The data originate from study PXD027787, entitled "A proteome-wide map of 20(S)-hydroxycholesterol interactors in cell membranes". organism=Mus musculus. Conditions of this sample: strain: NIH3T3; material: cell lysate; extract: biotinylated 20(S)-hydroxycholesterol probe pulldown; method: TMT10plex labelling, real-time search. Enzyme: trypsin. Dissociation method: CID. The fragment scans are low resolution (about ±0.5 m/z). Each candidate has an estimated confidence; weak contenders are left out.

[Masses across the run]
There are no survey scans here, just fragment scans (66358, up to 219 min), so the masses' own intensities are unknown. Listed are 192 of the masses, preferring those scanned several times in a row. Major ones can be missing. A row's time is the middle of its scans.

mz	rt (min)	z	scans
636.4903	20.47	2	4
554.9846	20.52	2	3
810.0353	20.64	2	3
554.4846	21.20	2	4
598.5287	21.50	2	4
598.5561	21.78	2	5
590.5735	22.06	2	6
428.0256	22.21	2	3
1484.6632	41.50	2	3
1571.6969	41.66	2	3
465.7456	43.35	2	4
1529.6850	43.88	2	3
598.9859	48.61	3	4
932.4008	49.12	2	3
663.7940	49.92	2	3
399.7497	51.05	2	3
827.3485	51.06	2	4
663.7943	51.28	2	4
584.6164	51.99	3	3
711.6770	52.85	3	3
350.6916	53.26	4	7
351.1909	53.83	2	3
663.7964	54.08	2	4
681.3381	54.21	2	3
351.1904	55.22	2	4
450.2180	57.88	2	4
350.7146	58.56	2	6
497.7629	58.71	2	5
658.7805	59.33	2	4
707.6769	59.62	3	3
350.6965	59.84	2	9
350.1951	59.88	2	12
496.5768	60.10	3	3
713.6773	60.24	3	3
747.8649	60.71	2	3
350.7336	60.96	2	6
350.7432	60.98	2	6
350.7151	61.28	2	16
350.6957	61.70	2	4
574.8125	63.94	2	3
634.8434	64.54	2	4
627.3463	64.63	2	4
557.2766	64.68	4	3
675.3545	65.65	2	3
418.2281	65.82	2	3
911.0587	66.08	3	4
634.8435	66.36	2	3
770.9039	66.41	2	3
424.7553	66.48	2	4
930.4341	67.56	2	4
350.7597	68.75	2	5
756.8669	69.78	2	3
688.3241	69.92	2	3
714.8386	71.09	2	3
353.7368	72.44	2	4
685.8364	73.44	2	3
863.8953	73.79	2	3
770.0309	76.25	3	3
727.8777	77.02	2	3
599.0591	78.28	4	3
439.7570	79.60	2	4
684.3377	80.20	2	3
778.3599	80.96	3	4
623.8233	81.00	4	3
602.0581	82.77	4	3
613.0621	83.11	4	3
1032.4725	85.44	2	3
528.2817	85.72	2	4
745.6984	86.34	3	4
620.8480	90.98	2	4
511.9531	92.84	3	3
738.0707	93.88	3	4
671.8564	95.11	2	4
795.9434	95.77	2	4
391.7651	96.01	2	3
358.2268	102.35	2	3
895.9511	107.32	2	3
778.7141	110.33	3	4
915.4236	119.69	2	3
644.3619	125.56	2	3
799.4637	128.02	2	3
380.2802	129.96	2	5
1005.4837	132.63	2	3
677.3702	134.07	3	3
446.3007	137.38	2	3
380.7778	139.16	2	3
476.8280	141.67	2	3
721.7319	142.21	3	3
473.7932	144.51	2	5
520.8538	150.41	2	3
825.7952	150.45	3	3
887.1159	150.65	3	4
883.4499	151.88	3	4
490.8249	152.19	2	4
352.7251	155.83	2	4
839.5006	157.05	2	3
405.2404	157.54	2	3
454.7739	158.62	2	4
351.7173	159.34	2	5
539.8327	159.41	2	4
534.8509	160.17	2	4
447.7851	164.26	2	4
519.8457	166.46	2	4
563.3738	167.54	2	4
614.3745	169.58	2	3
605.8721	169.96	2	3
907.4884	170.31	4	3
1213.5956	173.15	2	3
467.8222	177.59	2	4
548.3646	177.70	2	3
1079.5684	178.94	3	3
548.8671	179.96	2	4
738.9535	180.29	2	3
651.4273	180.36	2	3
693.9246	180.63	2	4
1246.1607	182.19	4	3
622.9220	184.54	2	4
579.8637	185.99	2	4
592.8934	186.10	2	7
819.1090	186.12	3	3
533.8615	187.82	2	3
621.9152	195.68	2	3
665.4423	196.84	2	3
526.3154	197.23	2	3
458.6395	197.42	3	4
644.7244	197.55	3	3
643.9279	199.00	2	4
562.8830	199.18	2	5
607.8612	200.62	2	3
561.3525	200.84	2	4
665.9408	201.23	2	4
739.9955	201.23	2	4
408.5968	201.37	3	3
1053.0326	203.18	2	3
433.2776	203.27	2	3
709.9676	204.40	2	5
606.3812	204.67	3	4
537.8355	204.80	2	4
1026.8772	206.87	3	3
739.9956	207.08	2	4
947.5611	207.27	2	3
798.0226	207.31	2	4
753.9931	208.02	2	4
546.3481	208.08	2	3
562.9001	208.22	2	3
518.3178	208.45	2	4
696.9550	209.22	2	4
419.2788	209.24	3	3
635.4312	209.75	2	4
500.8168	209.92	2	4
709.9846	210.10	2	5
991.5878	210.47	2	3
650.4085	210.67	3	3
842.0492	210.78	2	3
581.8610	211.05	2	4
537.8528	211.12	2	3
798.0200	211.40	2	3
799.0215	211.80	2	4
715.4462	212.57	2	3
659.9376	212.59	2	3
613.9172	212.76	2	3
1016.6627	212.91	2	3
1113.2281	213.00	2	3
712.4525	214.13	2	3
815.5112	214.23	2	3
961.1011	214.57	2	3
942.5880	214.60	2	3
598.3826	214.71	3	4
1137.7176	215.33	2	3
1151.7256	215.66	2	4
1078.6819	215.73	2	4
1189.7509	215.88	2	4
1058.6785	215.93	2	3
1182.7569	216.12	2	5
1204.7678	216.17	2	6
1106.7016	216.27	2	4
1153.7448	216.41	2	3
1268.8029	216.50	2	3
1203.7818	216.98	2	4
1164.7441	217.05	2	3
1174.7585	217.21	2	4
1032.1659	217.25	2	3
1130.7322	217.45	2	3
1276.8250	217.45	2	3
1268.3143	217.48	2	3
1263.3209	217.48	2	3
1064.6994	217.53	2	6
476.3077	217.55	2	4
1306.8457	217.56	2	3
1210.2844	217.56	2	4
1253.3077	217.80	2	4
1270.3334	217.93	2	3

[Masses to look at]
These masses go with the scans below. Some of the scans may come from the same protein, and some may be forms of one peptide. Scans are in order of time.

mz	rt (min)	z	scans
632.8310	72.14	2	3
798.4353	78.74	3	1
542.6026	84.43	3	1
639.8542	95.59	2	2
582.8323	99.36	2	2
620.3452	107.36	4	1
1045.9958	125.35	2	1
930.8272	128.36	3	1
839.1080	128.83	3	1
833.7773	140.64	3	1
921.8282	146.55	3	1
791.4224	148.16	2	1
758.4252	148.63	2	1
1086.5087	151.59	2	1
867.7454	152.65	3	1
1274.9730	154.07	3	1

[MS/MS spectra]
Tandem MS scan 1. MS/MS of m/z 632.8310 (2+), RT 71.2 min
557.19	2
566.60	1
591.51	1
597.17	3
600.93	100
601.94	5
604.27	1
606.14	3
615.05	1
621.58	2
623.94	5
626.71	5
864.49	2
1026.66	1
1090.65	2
Assignment: [TMT6plex]-YQM[Oxidation]PVPER (prob. 0.90)
Source protein: Interleukin-1 receptor-like 1 (Il1rl1, P14719)
What each peak is: {"623.94": "prec-H2O++", "597.17": "y5+", "864.49": "b5+", "1090.65": "b7+"}

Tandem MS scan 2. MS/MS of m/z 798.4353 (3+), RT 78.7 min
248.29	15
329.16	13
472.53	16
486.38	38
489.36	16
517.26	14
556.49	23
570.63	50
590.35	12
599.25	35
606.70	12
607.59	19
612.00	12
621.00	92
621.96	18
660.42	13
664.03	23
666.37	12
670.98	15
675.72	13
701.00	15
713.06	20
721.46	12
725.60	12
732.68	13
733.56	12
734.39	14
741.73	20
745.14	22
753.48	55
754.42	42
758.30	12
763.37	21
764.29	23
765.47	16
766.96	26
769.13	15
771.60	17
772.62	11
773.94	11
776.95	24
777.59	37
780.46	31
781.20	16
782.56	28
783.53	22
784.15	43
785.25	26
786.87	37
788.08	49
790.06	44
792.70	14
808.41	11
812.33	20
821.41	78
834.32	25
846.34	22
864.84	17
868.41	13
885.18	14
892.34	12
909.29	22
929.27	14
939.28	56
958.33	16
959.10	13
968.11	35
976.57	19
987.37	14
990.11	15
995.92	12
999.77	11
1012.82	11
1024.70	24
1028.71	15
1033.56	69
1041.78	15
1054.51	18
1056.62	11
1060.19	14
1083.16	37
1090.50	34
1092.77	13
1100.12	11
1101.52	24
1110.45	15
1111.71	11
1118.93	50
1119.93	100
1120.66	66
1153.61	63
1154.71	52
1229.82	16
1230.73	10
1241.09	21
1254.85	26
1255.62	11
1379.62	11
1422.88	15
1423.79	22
Assignment: [TMT6plex]-VSTPK[TMT6plex]PATPSTDSSTTTTR (prob. 0.99)
Source protein: Dystroglycan 1 (Dag1, Q62165)
What each peak is: {"621.00": "b8++", "821.41": "b12++", "1153.61": "y11+", "939.28": "y16++", "753.48": "y7+", "1154.71": "y11+ iso1", "570.63": "b7++", "486.38": "b5++", "1254.85": "y12+", "713.06": "b10++", "864.84": "b13++", "489.36": "a3+", "1422.88": "y14+", "1110.45": "b18++", "792.70": "prec-H2O+++", "517.26": "b3+", "329.16": "b1+", "868.41": "y8+", "666.37": "y6+", "1056.62": "y10+"}

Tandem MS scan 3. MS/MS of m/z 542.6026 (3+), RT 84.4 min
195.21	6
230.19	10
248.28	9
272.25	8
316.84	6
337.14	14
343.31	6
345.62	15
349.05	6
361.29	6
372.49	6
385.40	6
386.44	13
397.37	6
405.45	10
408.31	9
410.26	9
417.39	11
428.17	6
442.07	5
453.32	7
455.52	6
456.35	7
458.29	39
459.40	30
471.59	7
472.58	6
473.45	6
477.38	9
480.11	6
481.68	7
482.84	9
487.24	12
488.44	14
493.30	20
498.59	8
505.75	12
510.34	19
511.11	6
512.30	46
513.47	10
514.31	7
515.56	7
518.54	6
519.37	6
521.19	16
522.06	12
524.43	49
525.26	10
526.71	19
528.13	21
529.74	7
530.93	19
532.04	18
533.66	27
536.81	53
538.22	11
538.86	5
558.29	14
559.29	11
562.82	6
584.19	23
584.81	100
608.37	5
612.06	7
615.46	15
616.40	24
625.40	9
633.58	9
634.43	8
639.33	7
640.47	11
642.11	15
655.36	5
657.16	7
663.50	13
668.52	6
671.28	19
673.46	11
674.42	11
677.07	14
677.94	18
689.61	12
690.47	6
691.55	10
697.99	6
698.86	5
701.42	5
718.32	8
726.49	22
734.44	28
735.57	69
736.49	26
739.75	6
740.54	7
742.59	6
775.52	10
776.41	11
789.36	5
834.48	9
Assignment: [TMT6plex]-LDTNC[Carbamidomethyl]C[Carbamidomethyl]GFRPR isolated at M+1 (prob. 0.99)
Source protein: Golgi-associated kinase 1B (Gask1b, Q3UPI1)
What each peak is: {"458.29": "b2+", "533.66": "y8++", "584.19": "y9++", "642.11": "y10++", "417.39": "b5++", "673.46": "b4+", "410.26": "y3-H2O+", "272.25": "y2+", "343.31": "b1+", "316.84": "y5++", "655.36": "b4-H2O+"}

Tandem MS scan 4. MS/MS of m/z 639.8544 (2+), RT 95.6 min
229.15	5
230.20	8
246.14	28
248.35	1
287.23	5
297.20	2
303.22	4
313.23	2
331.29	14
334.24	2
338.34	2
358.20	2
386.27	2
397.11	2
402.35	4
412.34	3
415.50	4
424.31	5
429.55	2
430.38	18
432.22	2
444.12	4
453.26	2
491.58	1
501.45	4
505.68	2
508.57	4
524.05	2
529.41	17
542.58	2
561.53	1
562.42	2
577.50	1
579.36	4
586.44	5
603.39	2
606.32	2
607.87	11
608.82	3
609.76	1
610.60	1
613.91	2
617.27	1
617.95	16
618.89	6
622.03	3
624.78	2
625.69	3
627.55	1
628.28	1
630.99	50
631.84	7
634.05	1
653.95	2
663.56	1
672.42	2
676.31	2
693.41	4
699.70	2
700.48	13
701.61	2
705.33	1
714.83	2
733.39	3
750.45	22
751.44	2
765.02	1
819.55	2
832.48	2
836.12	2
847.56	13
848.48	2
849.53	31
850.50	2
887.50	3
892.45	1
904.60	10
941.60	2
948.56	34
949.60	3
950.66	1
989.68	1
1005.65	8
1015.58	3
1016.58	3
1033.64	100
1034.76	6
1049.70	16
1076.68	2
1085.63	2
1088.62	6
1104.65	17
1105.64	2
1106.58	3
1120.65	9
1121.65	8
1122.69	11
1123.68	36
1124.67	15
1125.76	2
Assignment: [TMT6plex]-TVVGNFGEAR (prob. 0.99)
Source protein: Interleukin-1 receptor-like 1 (Il1rl1, P14719)
What each peak is: {"1033.64": "b8+", "630.99": "prec-H2O++", "948.56": "y9+", "849.53": "y8+", "246.14": "y2+", "750.45": "y7+", "430.38": "b2+", "1104.65": "b9+", "529.41": "b3+", "331.29": "b1+", "847.56": "b6+", "700.48": "b5+", "904.60": "b7+", "1005.65": "a8+", "1034.76": "b8+ iso1", "229.15": "y2-NH3+", "586.44": "b4+", "303.22": "a1+", "579.36": "y5+", "402.35": "a2+", "501.45": "a3+", "693.41": "y6+", "1016.58": "b8-NH3+", "412.34": "b2-H2O+", "949.60": "y9+ iso1", "1015.58": "b8-H2O+", "887.50": "b7-NH3+", "733.39": "y7-NH3+", "1076.68": "a9+", "1105.64": "b9+ iso1", "819.55": "a6+", "562.42": "y5-NH3+", "676.31": "y6-NH3+", "832.48": "y8-NH3+", "848.48": "b6+ iso1", "751.44": "y7+ iso1", "701.61": "b5+ iso1", "850.50": "y8+ iso1"}

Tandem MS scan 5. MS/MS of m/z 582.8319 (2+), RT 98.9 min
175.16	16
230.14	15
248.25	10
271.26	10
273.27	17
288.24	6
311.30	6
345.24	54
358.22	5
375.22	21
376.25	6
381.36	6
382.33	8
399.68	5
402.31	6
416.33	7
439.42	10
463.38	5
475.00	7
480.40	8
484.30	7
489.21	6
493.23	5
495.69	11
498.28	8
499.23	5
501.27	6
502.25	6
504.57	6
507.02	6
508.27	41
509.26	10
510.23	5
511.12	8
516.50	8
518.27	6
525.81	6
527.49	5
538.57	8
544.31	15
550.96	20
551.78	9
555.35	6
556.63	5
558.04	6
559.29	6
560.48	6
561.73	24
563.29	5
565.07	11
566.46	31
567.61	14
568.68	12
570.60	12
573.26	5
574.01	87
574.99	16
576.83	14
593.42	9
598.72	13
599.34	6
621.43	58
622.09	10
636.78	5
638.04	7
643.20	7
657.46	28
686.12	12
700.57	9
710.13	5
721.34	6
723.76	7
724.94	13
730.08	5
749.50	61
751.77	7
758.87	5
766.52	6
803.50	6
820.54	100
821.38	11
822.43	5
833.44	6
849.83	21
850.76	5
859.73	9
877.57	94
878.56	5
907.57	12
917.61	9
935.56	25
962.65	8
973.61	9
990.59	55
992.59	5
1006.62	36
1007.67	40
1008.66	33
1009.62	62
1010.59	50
Assignment: [TMT6plex]-DYIQQLR (prob. 0.99)
Source protein: Large ribosomal subunit protein uL22m (Mrpl22, Q8BU88)
What each peak is: {"820.54": "y6+", "877.57": "b5+", "574.01": "prec-H2O++", "749.50": "b4+", "621.43": "b3+", "990.59": "b6+", "345.24": "b1+", "508.27": "b2+", "657.46": "y5+", "175.16": "y1+", "544.31": "y4+", "821.38": "y6+ iso1", "509.26": "b2+ iso1", "271.26": "y2-NH3+", "593.42": "a3+", "973.61": "b6-NH3+", "480.40": "a2+", "416.33": "y3+", "288.24": "y2+", "803.50": "y6-NH3+", "878.56": "b5+ iso1"}

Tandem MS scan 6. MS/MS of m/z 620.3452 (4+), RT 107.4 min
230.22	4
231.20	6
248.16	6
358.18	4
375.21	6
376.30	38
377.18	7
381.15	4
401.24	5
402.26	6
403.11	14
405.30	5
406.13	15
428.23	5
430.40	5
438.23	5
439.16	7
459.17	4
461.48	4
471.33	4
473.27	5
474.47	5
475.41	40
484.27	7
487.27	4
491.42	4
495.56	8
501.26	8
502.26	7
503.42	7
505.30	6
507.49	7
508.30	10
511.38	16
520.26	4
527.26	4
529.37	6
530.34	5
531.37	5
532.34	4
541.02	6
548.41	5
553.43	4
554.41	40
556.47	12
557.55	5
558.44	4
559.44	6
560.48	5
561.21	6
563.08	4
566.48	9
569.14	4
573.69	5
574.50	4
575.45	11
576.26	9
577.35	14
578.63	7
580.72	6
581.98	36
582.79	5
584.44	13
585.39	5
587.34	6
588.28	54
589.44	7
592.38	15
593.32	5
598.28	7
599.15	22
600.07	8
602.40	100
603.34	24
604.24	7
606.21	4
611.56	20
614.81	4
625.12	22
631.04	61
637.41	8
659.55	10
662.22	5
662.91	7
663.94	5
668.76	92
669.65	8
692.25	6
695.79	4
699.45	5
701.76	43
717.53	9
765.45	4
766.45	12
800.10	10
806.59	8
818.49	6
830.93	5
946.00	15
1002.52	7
Assignment: [TMT6plex]-RLPVPEAGSHEEETELVK[TMT6plex] (prob. 0.99)
Source protein: Torsin-1A-interacting protein 2 (Tor1aip2, Q8BYU6)
What each peak is: {"668.76": "b16+++", "631.04": "b15+++", "588.28": "y3+ or b14+++", "701.76": "b11++ or b17+++", "475.41": "y2+", "554.41": "b13+++", "376.30": "y1+", "511.38": "b12+++", "946.00": "b15++", "766.45": "b12++", "717.53": "y4+", "377.18": "y1+ iso1", "818.49": "y5+"}

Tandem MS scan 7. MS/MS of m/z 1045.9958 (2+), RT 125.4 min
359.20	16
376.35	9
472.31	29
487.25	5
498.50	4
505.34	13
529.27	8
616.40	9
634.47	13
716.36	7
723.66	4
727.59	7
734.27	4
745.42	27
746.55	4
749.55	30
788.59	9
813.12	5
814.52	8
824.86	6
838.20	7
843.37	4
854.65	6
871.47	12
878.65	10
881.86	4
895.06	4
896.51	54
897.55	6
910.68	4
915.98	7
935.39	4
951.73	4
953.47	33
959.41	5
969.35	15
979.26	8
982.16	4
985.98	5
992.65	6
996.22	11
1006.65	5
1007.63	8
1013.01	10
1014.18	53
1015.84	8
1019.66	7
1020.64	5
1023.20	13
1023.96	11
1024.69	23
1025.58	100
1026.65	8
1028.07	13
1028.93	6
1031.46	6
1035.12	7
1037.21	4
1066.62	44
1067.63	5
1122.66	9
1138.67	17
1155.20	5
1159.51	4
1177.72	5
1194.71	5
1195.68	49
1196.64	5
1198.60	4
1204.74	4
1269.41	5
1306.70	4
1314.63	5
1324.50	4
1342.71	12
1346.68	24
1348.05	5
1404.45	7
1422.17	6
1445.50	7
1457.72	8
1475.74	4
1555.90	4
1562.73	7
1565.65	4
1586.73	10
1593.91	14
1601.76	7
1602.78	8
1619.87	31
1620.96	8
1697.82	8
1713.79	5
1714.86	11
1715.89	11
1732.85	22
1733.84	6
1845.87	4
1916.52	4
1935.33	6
Assignment: [TMT6plex]-ELGSEC[Trioxidation]GIEFDEEK[TMT6plex] (prob. 0.85)
Source protein: Dolichyl-diphosphooligosaccharide--protein glycosyltransferase 48 kDa subunit (Ddost, O54734)
What each peak is: {"1025.58": "y6+", "896.51": "y5+ or b6+", "1195.68": "y8+", "1066.62": "b8+", "953.47": "b7+", "1619.87": "y12+", "749.55": "y4+", "472.31": "b2+", "745.42": "b5+", "1346.68": "y9+", "1732.85": "y13+", "1138.67": "y7+", "359.20": "b1+", "634.47": "y3+", "505.34": "y2+", "1342.71": "b10+", "1714.86": "y13-H2O+", "1586.73": "b12+", "616.40": "b4+", "376.35": "y1+", "1007.63": "y6-H2O+", "1620.96": "y12+ iso1", "1026.65": "y6+ iso1", "1602.78": "y12-NH3+", "529.27": "b3+", "1697.82": "b13-H2O+", "1562.73": "y11+", "1601.76": "y12-H2O+", "727.59": "b5-H2O+", "1733.84": "y13+ iso1", "1067.63": "b8+ iso1", "1196.64": "y8+ iso1", "1037.21": "prec-H2O++", "746.55": "b5+ iso1", "935.39": "b7-H2O+", "1475.74": "y10+"}

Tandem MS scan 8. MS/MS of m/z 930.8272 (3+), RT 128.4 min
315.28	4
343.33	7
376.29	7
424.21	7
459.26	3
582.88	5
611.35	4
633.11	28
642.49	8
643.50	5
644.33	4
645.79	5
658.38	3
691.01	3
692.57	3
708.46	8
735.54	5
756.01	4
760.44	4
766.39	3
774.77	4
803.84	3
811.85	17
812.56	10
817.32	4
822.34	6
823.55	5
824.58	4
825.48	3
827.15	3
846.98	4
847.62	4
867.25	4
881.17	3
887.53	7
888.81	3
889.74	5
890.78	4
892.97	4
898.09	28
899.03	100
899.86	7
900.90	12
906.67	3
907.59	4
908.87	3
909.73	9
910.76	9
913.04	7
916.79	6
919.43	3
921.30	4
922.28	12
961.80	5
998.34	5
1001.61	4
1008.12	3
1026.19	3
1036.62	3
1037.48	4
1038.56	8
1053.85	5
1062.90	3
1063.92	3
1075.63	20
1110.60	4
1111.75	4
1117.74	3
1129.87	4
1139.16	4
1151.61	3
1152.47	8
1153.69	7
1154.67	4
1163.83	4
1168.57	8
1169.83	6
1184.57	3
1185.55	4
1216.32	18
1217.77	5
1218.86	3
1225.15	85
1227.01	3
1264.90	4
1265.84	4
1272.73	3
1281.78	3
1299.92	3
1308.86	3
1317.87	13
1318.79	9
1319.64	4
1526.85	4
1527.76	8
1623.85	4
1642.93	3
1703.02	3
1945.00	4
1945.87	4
Assignment: [TMT6plex]-IPSDTFYDNEDTTTDK[TMT6plex]LK[TMT6plex] (prob. 0.98)
Source protein: Dystroglycan 1 (Dag1, Q62165)
What each peak is: {"633.11": "y7++ or b9-H2O++", "811.85": "y10++", "642.49": "b4+", "1168.57": "b8+", "343.33": "b1+", "376.29": "y1+", "961.80": "y4+", "315.28": "a1+", "1264.90": "y7+", "1265.84": "y7+ iso1", "1945.87": "b15+ iso1", "1526.85": "b11+", "1163.83": "y6+", "1945.00": "b15+", "1062.90": "y5+"}

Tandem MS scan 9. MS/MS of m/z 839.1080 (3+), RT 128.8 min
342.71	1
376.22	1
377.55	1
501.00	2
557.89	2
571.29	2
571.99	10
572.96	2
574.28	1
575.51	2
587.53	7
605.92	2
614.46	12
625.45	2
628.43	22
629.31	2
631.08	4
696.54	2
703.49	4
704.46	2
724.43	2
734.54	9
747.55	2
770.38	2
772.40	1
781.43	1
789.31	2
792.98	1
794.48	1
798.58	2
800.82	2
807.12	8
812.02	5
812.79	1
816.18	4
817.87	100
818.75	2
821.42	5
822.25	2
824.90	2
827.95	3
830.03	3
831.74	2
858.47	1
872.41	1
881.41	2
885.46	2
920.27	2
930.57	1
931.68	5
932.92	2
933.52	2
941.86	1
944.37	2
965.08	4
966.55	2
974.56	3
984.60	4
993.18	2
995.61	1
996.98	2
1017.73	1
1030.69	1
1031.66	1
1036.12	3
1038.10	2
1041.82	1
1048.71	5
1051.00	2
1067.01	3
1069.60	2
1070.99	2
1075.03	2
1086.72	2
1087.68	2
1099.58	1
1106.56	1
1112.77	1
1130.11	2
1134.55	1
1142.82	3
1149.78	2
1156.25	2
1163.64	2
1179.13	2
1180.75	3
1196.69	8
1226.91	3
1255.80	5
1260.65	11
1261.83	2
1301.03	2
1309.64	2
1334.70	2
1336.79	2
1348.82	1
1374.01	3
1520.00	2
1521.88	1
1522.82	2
Assignment: [TMT6plex]-K[TMT6plex]PPSC[Carbamidomethyl]NIPDYLM[Oxidation]YSTVR (prob. 0.99)
Source protein: Interleukin-1 receptor-like 1 (Il1rl1, P14719)
What each peak is: {"628.43": "b7++", "1260.65": "y10+", "571.99": "b6++", "734.54": "b9++", "807.12": "b10-H2O++", "587.53": "b1+", "1048.71": "y8+", "1255.80": "b7+", "965.08": "y16++", "631.08": "y10++", "1142.82": "b6+", "1261.83": "y10+ iso1"}

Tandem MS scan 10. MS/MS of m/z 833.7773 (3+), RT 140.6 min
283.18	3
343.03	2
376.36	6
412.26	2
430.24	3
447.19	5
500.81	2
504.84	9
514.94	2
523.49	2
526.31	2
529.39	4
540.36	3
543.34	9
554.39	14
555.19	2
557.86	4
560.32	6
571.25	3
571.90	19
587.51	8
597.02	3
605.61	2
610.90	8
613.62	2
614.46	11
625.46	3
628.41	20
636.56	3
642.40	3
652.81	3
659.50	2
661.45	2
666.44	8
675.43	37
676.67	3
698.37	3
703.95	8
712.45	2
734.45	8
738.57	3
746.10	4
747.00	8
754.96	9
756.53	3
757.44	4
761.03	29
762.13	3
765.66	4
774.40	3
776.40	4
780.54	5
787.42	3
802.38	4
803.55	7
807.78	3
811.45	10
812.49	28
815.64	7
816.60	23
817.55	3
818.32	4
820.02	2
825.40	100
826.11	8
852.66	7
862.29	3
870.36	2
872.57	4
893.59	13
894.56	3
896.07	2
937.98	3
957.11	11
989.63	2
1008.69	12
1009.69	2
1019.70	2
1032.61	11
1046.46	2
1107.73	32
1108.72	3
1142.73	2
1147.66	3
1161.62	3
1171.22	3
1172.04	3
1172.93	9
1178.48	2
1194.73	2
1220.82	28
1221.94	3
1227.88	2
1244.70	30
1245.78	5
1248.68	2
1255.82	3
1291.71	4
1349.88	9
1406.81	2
Relative to scan 9, this peptide measures about 15.99 Da lighter. Shared peaks include that scan's b1+, b6+, b6++, b7+, b7++ and b9++. Moved by the same mass, divided by the ion's charge: that scan's y8+ to 1032.61, y10+ to 1244.70, y16++ to 957.11.
Assignment: [TMT6plex]-K[TMT6plex]PPSC[Carbamidomethyl]NIPDYLMYSTVR (prob. 0.99)
Source protein: Interleukin-1 receptor-like 1 (Il1rl1, P14719)
What each peak is: {"1244.70": "y10+", "816.60": "y13++", "628.41": "b7++", "571.90": "b6++", "957.11": "y16++", "1032.61": "y8+", "587.51": "b1+", "666.44": "b2-H2O+", "734.45": "b9++", "1245.78": "y10+ iso1", "872.57": "b11++", "625.46": "y5+", "1255.82": "b7+", "756.53": "y6+", "1147.66": "y9+", "1142.73": "b6+", "1019.70": "b13++"}

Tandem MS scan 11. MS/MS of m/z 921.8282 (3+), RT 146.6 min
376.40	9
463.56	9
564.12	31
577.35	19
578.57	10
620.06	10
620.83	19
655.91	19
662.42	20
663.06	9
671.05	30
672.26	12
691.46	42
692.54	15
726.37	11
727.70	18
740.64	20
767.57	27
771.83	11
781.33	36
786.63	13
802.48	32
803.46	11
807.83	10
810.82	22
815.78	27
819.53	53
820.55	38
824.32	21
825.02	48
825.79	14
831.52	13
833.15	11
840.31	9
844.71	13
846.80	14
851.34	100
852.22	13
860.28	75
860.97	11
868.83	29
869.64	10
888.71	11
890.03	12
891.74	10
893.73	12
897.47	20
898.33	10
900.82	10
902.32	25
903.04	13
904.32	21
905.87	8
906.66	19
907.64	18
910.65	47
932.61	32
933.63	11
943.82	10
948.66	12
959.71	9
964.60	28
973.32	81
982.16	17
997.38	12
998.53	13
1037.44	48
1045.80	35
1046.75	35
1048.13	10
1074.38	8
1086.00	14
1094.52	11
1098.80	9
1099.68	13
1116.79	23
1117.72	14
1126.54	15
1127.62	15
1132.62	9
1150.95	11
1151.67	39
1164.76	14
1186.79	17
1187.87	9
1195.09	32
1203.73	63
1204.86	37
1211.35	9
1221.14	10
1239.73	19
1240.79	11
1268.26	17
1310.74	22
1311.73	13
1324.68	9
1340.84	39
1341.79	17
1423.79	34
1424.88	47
Assignment: [TMT6plex]-EFAYEQEIALHSALIQNNSK[TMT6plex] (prob. 0.99)
Source protein: Interleukin-1 receptor-like 1 (Il1rl1, P14719)
What each peak is: {"973.32": "b15++", "860.28": "b13++", "1203.73": "y9+", "819.53": "y5+", "1037.44": "b16++", "691.46": "y4+", "1340.84": "y10+", "1204.86": "y9+ iso1", "781.33": "b11++", "1045.80": "y7+", "1423.79": "b10+", "1195.09": "b19++", "932.61": "y6+", "802.48": "y19+++ or y5-NH3+", "671.05": "y10++", "1116.79": "y8+", "1310.74": "b9+", "1239.73": "b8+", "577.35": "b3+ or y3+", "727.70": "y11++", "1341.79": "y10+ iso1", "1126.54": "b7+", "692.54": "y4+ iso1", "1117.72": "y8+ iso1", "1099.68": "y8-NH3+", "1311.73": "b9+ iso1", "933.63": "y6+ iso1", "1240.79": "b8+ iso1", "376.40": "y1+"}

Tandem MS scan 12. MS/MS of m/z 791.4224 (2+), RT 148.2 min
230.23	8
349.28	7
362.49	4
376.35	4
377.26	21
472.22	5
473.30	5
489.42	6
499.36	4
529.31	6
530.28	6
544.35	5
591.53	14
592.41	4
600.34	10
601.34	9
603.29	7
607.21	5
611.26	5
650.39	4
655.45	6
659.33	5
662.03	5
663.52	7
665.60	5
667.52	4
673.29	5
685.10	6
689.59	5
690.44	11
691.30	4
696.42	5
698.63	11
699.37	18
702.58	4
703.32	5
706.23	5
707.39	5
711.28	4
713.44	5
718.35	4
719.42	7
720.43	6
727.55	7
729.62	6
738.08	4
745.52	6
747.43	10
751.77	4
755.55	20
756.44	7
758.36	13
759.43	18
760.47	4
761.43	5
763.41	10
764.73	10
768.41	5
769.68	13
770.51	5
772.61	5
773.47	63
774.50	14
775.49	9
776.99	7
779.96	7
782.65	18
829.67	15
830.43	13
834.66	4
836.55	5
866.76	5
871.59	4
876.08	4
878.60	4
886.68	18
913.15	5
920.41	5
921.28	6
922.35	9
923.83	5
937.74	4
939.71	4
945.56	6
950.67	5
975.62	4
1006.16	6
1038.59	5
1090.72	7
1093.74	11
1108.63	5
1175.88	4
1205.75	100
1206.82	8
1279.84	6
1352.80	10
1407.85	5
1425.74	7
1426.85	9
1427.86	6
Assignment: [TMT6plex]-FPGQSSFLWQR (prob. 0.98)
Source protein: Torsin-1A-interacting protein 2 (Tor1aip2, Q8BYU6)
What each peak is: {"1205.75": "y10+", "377.26": "b1+", "782.65": "prec-H2O++", "1093.74": "b8+", "1206.82": "y10+ iso1", "1090.72": "y9-H2O+", "349.28": "a1+", "1279.84": "b9+", "729.62": "b5-NH3+", "489.42": "y3+", "1108.63": "y9+", "1407.85": "b10+", "836.55": "y6+"}

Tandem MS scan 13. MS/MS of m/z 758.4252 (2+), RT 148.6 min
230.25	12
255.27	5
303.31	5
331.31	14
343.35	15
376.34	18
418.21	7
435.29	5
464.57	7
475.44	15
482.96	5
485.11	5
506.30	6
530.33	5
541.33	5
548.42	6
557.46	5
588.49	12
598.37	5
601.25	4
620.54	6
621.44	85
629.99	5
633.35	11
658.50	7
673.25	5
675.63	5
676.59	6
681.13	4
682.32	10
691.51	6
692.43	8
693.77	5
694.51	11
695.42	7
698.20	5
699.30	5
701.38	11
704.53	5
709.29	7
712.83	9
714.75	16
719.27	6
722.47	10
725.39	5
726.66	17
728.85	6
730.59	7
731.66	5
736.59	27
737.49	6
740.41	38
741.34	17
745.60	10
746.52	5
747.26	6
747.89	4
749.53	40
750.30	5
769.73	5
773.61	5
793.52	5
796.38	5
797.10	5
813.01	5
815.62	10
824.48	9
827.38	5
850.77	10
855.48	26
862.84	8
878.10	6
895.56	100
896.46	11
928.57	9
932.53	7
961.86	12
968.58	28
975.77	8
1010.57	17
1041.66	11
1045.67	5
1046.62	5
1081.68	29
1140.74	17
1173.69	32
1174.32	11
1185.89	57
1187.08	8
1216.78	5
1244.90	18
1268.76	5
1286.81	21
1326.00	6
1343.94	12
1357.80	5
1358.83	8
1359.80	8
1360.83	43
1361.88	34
Assignment: [TMT6plex]-LYDAYIIYPR (prob. 0.99)
Source protein: Interleukin-1 receptor-like 1 (Il1rl1, P14719)
What each peak is: {"895.56": "y7+", "621.44": "b3+", "749.53": "prec-H2O++", "1173.69": "y9+", "1081.68": "b7+", "968.58": "b6+", "855.48": "b5+", "1010.57": "y8+", "343.35": "b1+", "331.31": "y5++", "896.46": "y7+ iso1", "824.48": "y6+", "692.43": "b4+", "418.21": "y3-NH3+", "548.42": "y4+", "506.30": "b2+", "1216.78": "a8+", "435.29": "y3+", "530.33": "y4-H2O+", "255.27": "y2-NH3+"}

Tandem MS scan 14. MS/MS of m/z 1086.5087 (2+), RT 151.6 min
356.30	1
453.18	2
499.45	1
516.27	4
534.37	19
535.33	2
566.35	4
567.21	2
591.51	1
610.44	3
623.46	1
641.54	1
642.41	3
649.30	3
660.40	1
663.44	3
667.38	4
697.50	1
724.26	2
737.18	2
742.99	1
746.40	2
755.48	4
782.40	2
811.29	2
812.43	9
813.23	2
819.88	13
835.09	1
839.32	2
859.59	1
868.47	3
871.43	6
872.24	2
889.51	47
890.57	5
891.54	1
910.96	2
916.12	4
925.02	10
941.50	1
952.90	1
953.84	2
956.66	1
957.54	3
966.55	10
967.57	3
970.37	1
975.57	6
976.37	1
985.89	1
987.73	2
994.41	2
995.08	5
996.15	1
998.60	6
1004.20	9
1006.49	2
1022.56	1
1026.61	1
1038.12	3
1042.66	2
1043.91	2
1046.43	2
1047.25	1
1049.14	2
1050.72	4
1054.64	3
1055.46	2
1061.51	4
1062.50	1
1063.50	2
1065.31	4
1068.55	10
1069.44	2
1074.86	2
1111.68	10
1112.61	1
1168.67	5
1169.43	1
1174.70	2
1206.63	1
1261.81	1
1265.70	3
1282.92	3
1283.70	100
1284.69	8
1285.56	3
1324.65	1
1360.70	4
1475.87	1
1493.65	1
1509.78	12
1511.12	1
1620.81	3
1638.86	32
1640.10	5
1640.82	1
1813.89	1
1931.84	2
Assignment: [TMT6plex]-EGGHSDWLGDPEEPLTGF (prob. 0.99)
Source protein: Atlastin-3 (Atl3, Q91YH5)
What each peak is: {"1283.70": "b10+", "889.51": "y8+", "1638.86": "b13+", "534.37": "y5+", "819.88": "b13++", "1509.78": "b12+", "1111.68": "b8+", "966.55": "b16-H2O++", "925.02": "b15++", "812.43": "b6+", "1004.20": "b17++", "1284.69": "b10+ iso1", "998.60": "b7+", "871.43": "y8-H2O+", "975.57": "b16++", "890.57": "y8+ iso1", "1168.67": "b9+", "1360.70": "y12+", "1061.51": "y10+", "755.48": "b12++", "516.27": "y5-H2O+", "868.47": "b14++", "1265.70": "b10-H2O+", "1620.81": "b13-H2O+", "663.44": "y6+", "610.44": "b4+", "642.41": "b10++", "872.24": "y8-H2O+ iso1", "813.23": "b6+ iso1", "535.33": "y5+ iso1", "1062.50": "y10+ iso1", "1112.61": "b8+ iso1"}

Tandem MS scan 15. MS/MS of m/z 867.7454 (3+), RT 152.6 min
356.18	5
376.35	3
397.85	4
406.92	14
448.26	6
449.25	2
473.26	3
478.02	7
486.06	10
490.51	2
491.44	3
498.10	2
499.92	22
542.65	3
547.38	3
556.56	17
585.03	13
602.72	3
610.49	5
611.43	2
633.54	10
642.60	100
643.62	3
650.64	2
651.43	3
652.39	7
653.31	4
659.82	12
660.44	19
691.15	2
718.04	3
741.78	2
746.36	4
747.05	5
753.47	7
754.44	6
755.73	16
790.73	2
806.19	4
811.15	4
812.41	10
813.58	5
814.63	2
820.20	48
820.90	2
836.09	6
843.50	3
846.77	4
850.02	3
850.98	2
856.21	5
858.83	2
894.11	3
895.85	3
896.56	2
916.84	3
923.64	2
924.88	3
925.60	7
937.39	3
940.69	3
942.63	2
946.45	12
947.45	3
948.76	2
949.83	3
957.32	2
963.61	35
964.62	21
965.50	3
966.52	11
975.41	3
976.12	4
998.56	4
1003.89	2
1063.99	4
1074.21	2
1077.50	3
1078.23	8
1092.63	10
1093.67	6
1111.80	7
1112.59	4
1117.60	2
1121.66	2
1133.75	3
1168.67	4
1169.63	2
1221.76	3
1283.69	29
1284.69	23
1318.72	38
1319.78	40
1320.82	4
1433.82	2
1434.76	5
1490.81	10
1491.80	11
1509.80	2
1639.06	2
Compared with scan 14, this peptide measures about 429.21 Da heavier. Shared peaks include scan 14's b6+, b7+, b9+, b10+, b10++, b12+, b12++ and b13++. Shifted by that mass: scan 14's y5+ to 963.61 (y8+ here), y6+ to 1092.63 (y9+ here), y8+ to 1318.72 (y11+ here), y10+ to 1490.81 (y13+ here).
Assignment: [TMT6plex]-EGGHSDWLGDPEEPLTGFSWR (prob. 0.99)
Source protein: Atlastin-3 (Atl3, Q91YH5)
What each peak is: {"642.60": "b10++", "820.20": "b13++", "1319.78": "y11+ iso1", "1318.72": "y11+", "963.61": "y8+", "1283.69": "b10+", "1284.69": "b10+ iso1", "499.92": "b7++", "964.62": "y8+ iso1", "556.56": "b8++", "755.73": "b12++", "406.92": "b6++", "585.03": "b9++", "659.82": "y11++", "1491.80": "b12-H2O+", "966.52": "b16-H2O++", "1490.81": "y13+", "812.41": "b6+", "1092.63": "y9+", "633.54": "b10-H2O++", "753.47": "y6+", "652.39": "y5+", "448.26": "y3+", "813.58": "b6+ iso1", "610.49": "b4+", "1168.67": "b9+", "998.56": "b7+", "473.26": "b3+", "1221.76": "y10+", "1433.82": "y12+", "1169.63": "b9+ iso1", "449.25": "y3+ iso1", "1509.80": "b12+"}

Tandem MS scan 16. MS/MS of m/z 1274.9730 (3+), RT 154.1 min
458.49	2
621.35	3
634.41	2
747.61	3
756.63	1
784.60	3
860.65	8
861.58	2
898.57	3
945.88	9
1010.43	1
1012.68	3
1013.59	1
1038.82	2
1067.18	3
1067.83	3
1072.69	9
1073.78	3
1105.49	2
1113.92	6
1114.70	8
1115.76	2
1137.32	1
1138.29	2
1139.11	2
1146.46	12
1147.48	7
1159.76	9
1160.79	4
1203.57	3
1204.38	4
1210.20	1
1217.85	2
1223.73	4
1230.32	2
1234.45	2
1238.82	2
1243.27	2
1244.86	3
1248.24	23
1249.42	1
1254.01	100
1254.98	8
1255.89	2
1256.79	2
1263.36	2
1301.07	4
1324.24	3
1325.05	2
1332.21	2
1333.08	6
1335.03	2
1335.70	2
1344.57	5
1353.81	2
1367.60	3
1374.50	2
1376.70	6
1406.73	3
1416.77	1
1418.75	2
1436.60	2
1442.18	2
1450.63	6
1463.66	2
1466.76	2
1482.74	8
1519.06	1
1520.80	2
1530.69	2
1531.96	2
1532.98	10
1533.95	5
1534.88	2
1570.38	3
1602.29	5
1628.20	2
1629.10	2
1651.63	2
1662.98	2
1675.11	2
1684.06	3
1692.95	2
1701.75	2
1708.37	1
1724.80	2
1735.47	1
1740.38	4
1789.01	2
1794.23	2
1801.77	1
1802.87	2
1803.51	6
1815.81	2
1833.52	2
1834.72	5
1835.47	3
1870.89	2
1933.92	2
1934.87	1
Assignment: [TMT6plex]-DIYYNNM[Oxidation]EEIC[Carbamidomethyl]GGEK[TMT6plex]PYLSPDILEEK[TMT6plex] (prob. 0.99)
Source protein: Atlastin-3 (Atl3, Q91YH5)
What each peak is: {"1146.46": "b15++", "1532.98": "y11+", "945.88": "y12++", "1072.69": "y7+", "1159.76": "y8+", "860.65": "y5+", "1533.95": "y11+ iso1", "1160.79": "y8+ iso1", "898.57": "b5+", "1067.18": "y15++", "1073.78": "y7+ iso1", "784.60": "b4+", "621.35": "b3+", "1012.68": "b6+", "747.61": "y4+", "861.58": "y5+ iso1", "458.49": "b2+", "634.41": "y3+", "1933.92": "b14+", "1934.87": "b14+ iso1", "1013.59": "b6+ iso1"}

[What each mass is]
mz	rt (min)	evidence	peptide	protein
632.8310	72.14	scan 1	[TMT6plex]-YQM[Oxidation]PVPER	Il1rl1
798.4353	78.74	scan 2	[TMT6plex]-VSTPK[TMT6plex]PATPSTDSSTTTTR	Dag1
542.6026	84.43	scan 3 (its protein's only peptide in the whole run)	[TMT6plex]-LDTNC[Carbamidomethyl]C[Carbamidomethyl]GFRPR isolated at M+1	Gask1b (rests on one peptide)
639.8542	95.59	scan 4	[TMT6plex]-TVVGNFGEAR	Il1rl1
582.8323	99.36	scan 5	[TMT6plex]-DYIQQLR	Mrpl22
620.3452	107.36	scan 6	[TMT6plex]-RLPVPEAGSHEEETELVK[TMT6plex]	Tor1aip2
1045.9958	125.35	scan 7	[TMT6plex]-ELGSEC[Trioxidation]GIEFDEEK[TMT6plex]	Ddost
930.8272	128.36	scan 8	[TMT6plex]-IPSDTFYDNEDTTTDK[TMT6plex]LK[TMT6plex]	Dag1
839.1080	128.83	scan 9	[TMT6plex]-K[TMT6plex]PPSC[Carbamidomethyl]NIPDYLM[Oxidation]YSTVR	Il1rl1
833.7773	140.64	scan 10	[TMT6plex]-K[TMT6plex]PPSC[Carbamidomethyl]NIPDYLMYSTVR	Il1rl1
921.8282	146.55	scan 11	[TMT6plex]-EFAYEQEIALHSALIQNNSK[TMT6plex]	Il1rl1
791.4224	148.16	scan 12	[TMT6plex]-FPGQSSFLWQR	Tor1aip2
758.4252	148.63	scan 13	[TMT6plex]-LYDAYIIYPR	Il1rl1
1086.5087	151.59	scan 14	[TMT6plex]-EGGHSDWLGDPEEPLTGF	Atl3
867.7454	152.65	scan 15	[TMT6plex]-EGGHSDWLGDPEEPLTGFSWR	Atl3
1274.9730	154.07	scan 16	[TMT6plex]-DIYYNNM[Oxidation]EEIC[Carbamidomethyl]GGEK[TMT6plex]PYLSPDILEEK[TMT6plex]	Atl3

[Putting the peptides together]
- Scans 1, 4, 9, 10, 11 and 13: 5 peptides of Interleukin-1 receptor-like 1 (Il1rl1, P14719). These scans cover residues 113-129, 261-270, 381-390, 462-481 and 538-545 of its 567 residues.
- Scans 2 and 8: 2 peptides of Dystroglycan 1 (Dag1, Q62165). These scans cover residues 427-445 and 516-533 of its 893 residues.
- Scans 6 and 12: 2 peptides of Torsin-1A-interacting protein 2 (Tor1aip2, Q8BYU6). These scans cover residues 212-229 and 298-308 of its 502 residues.
- Scans 14, 15 and 16: 3 peptides of Atlastin-3 (Atl3, Q91YH5). These scans cover residues 89-109 and 361-386 of its 541 residues.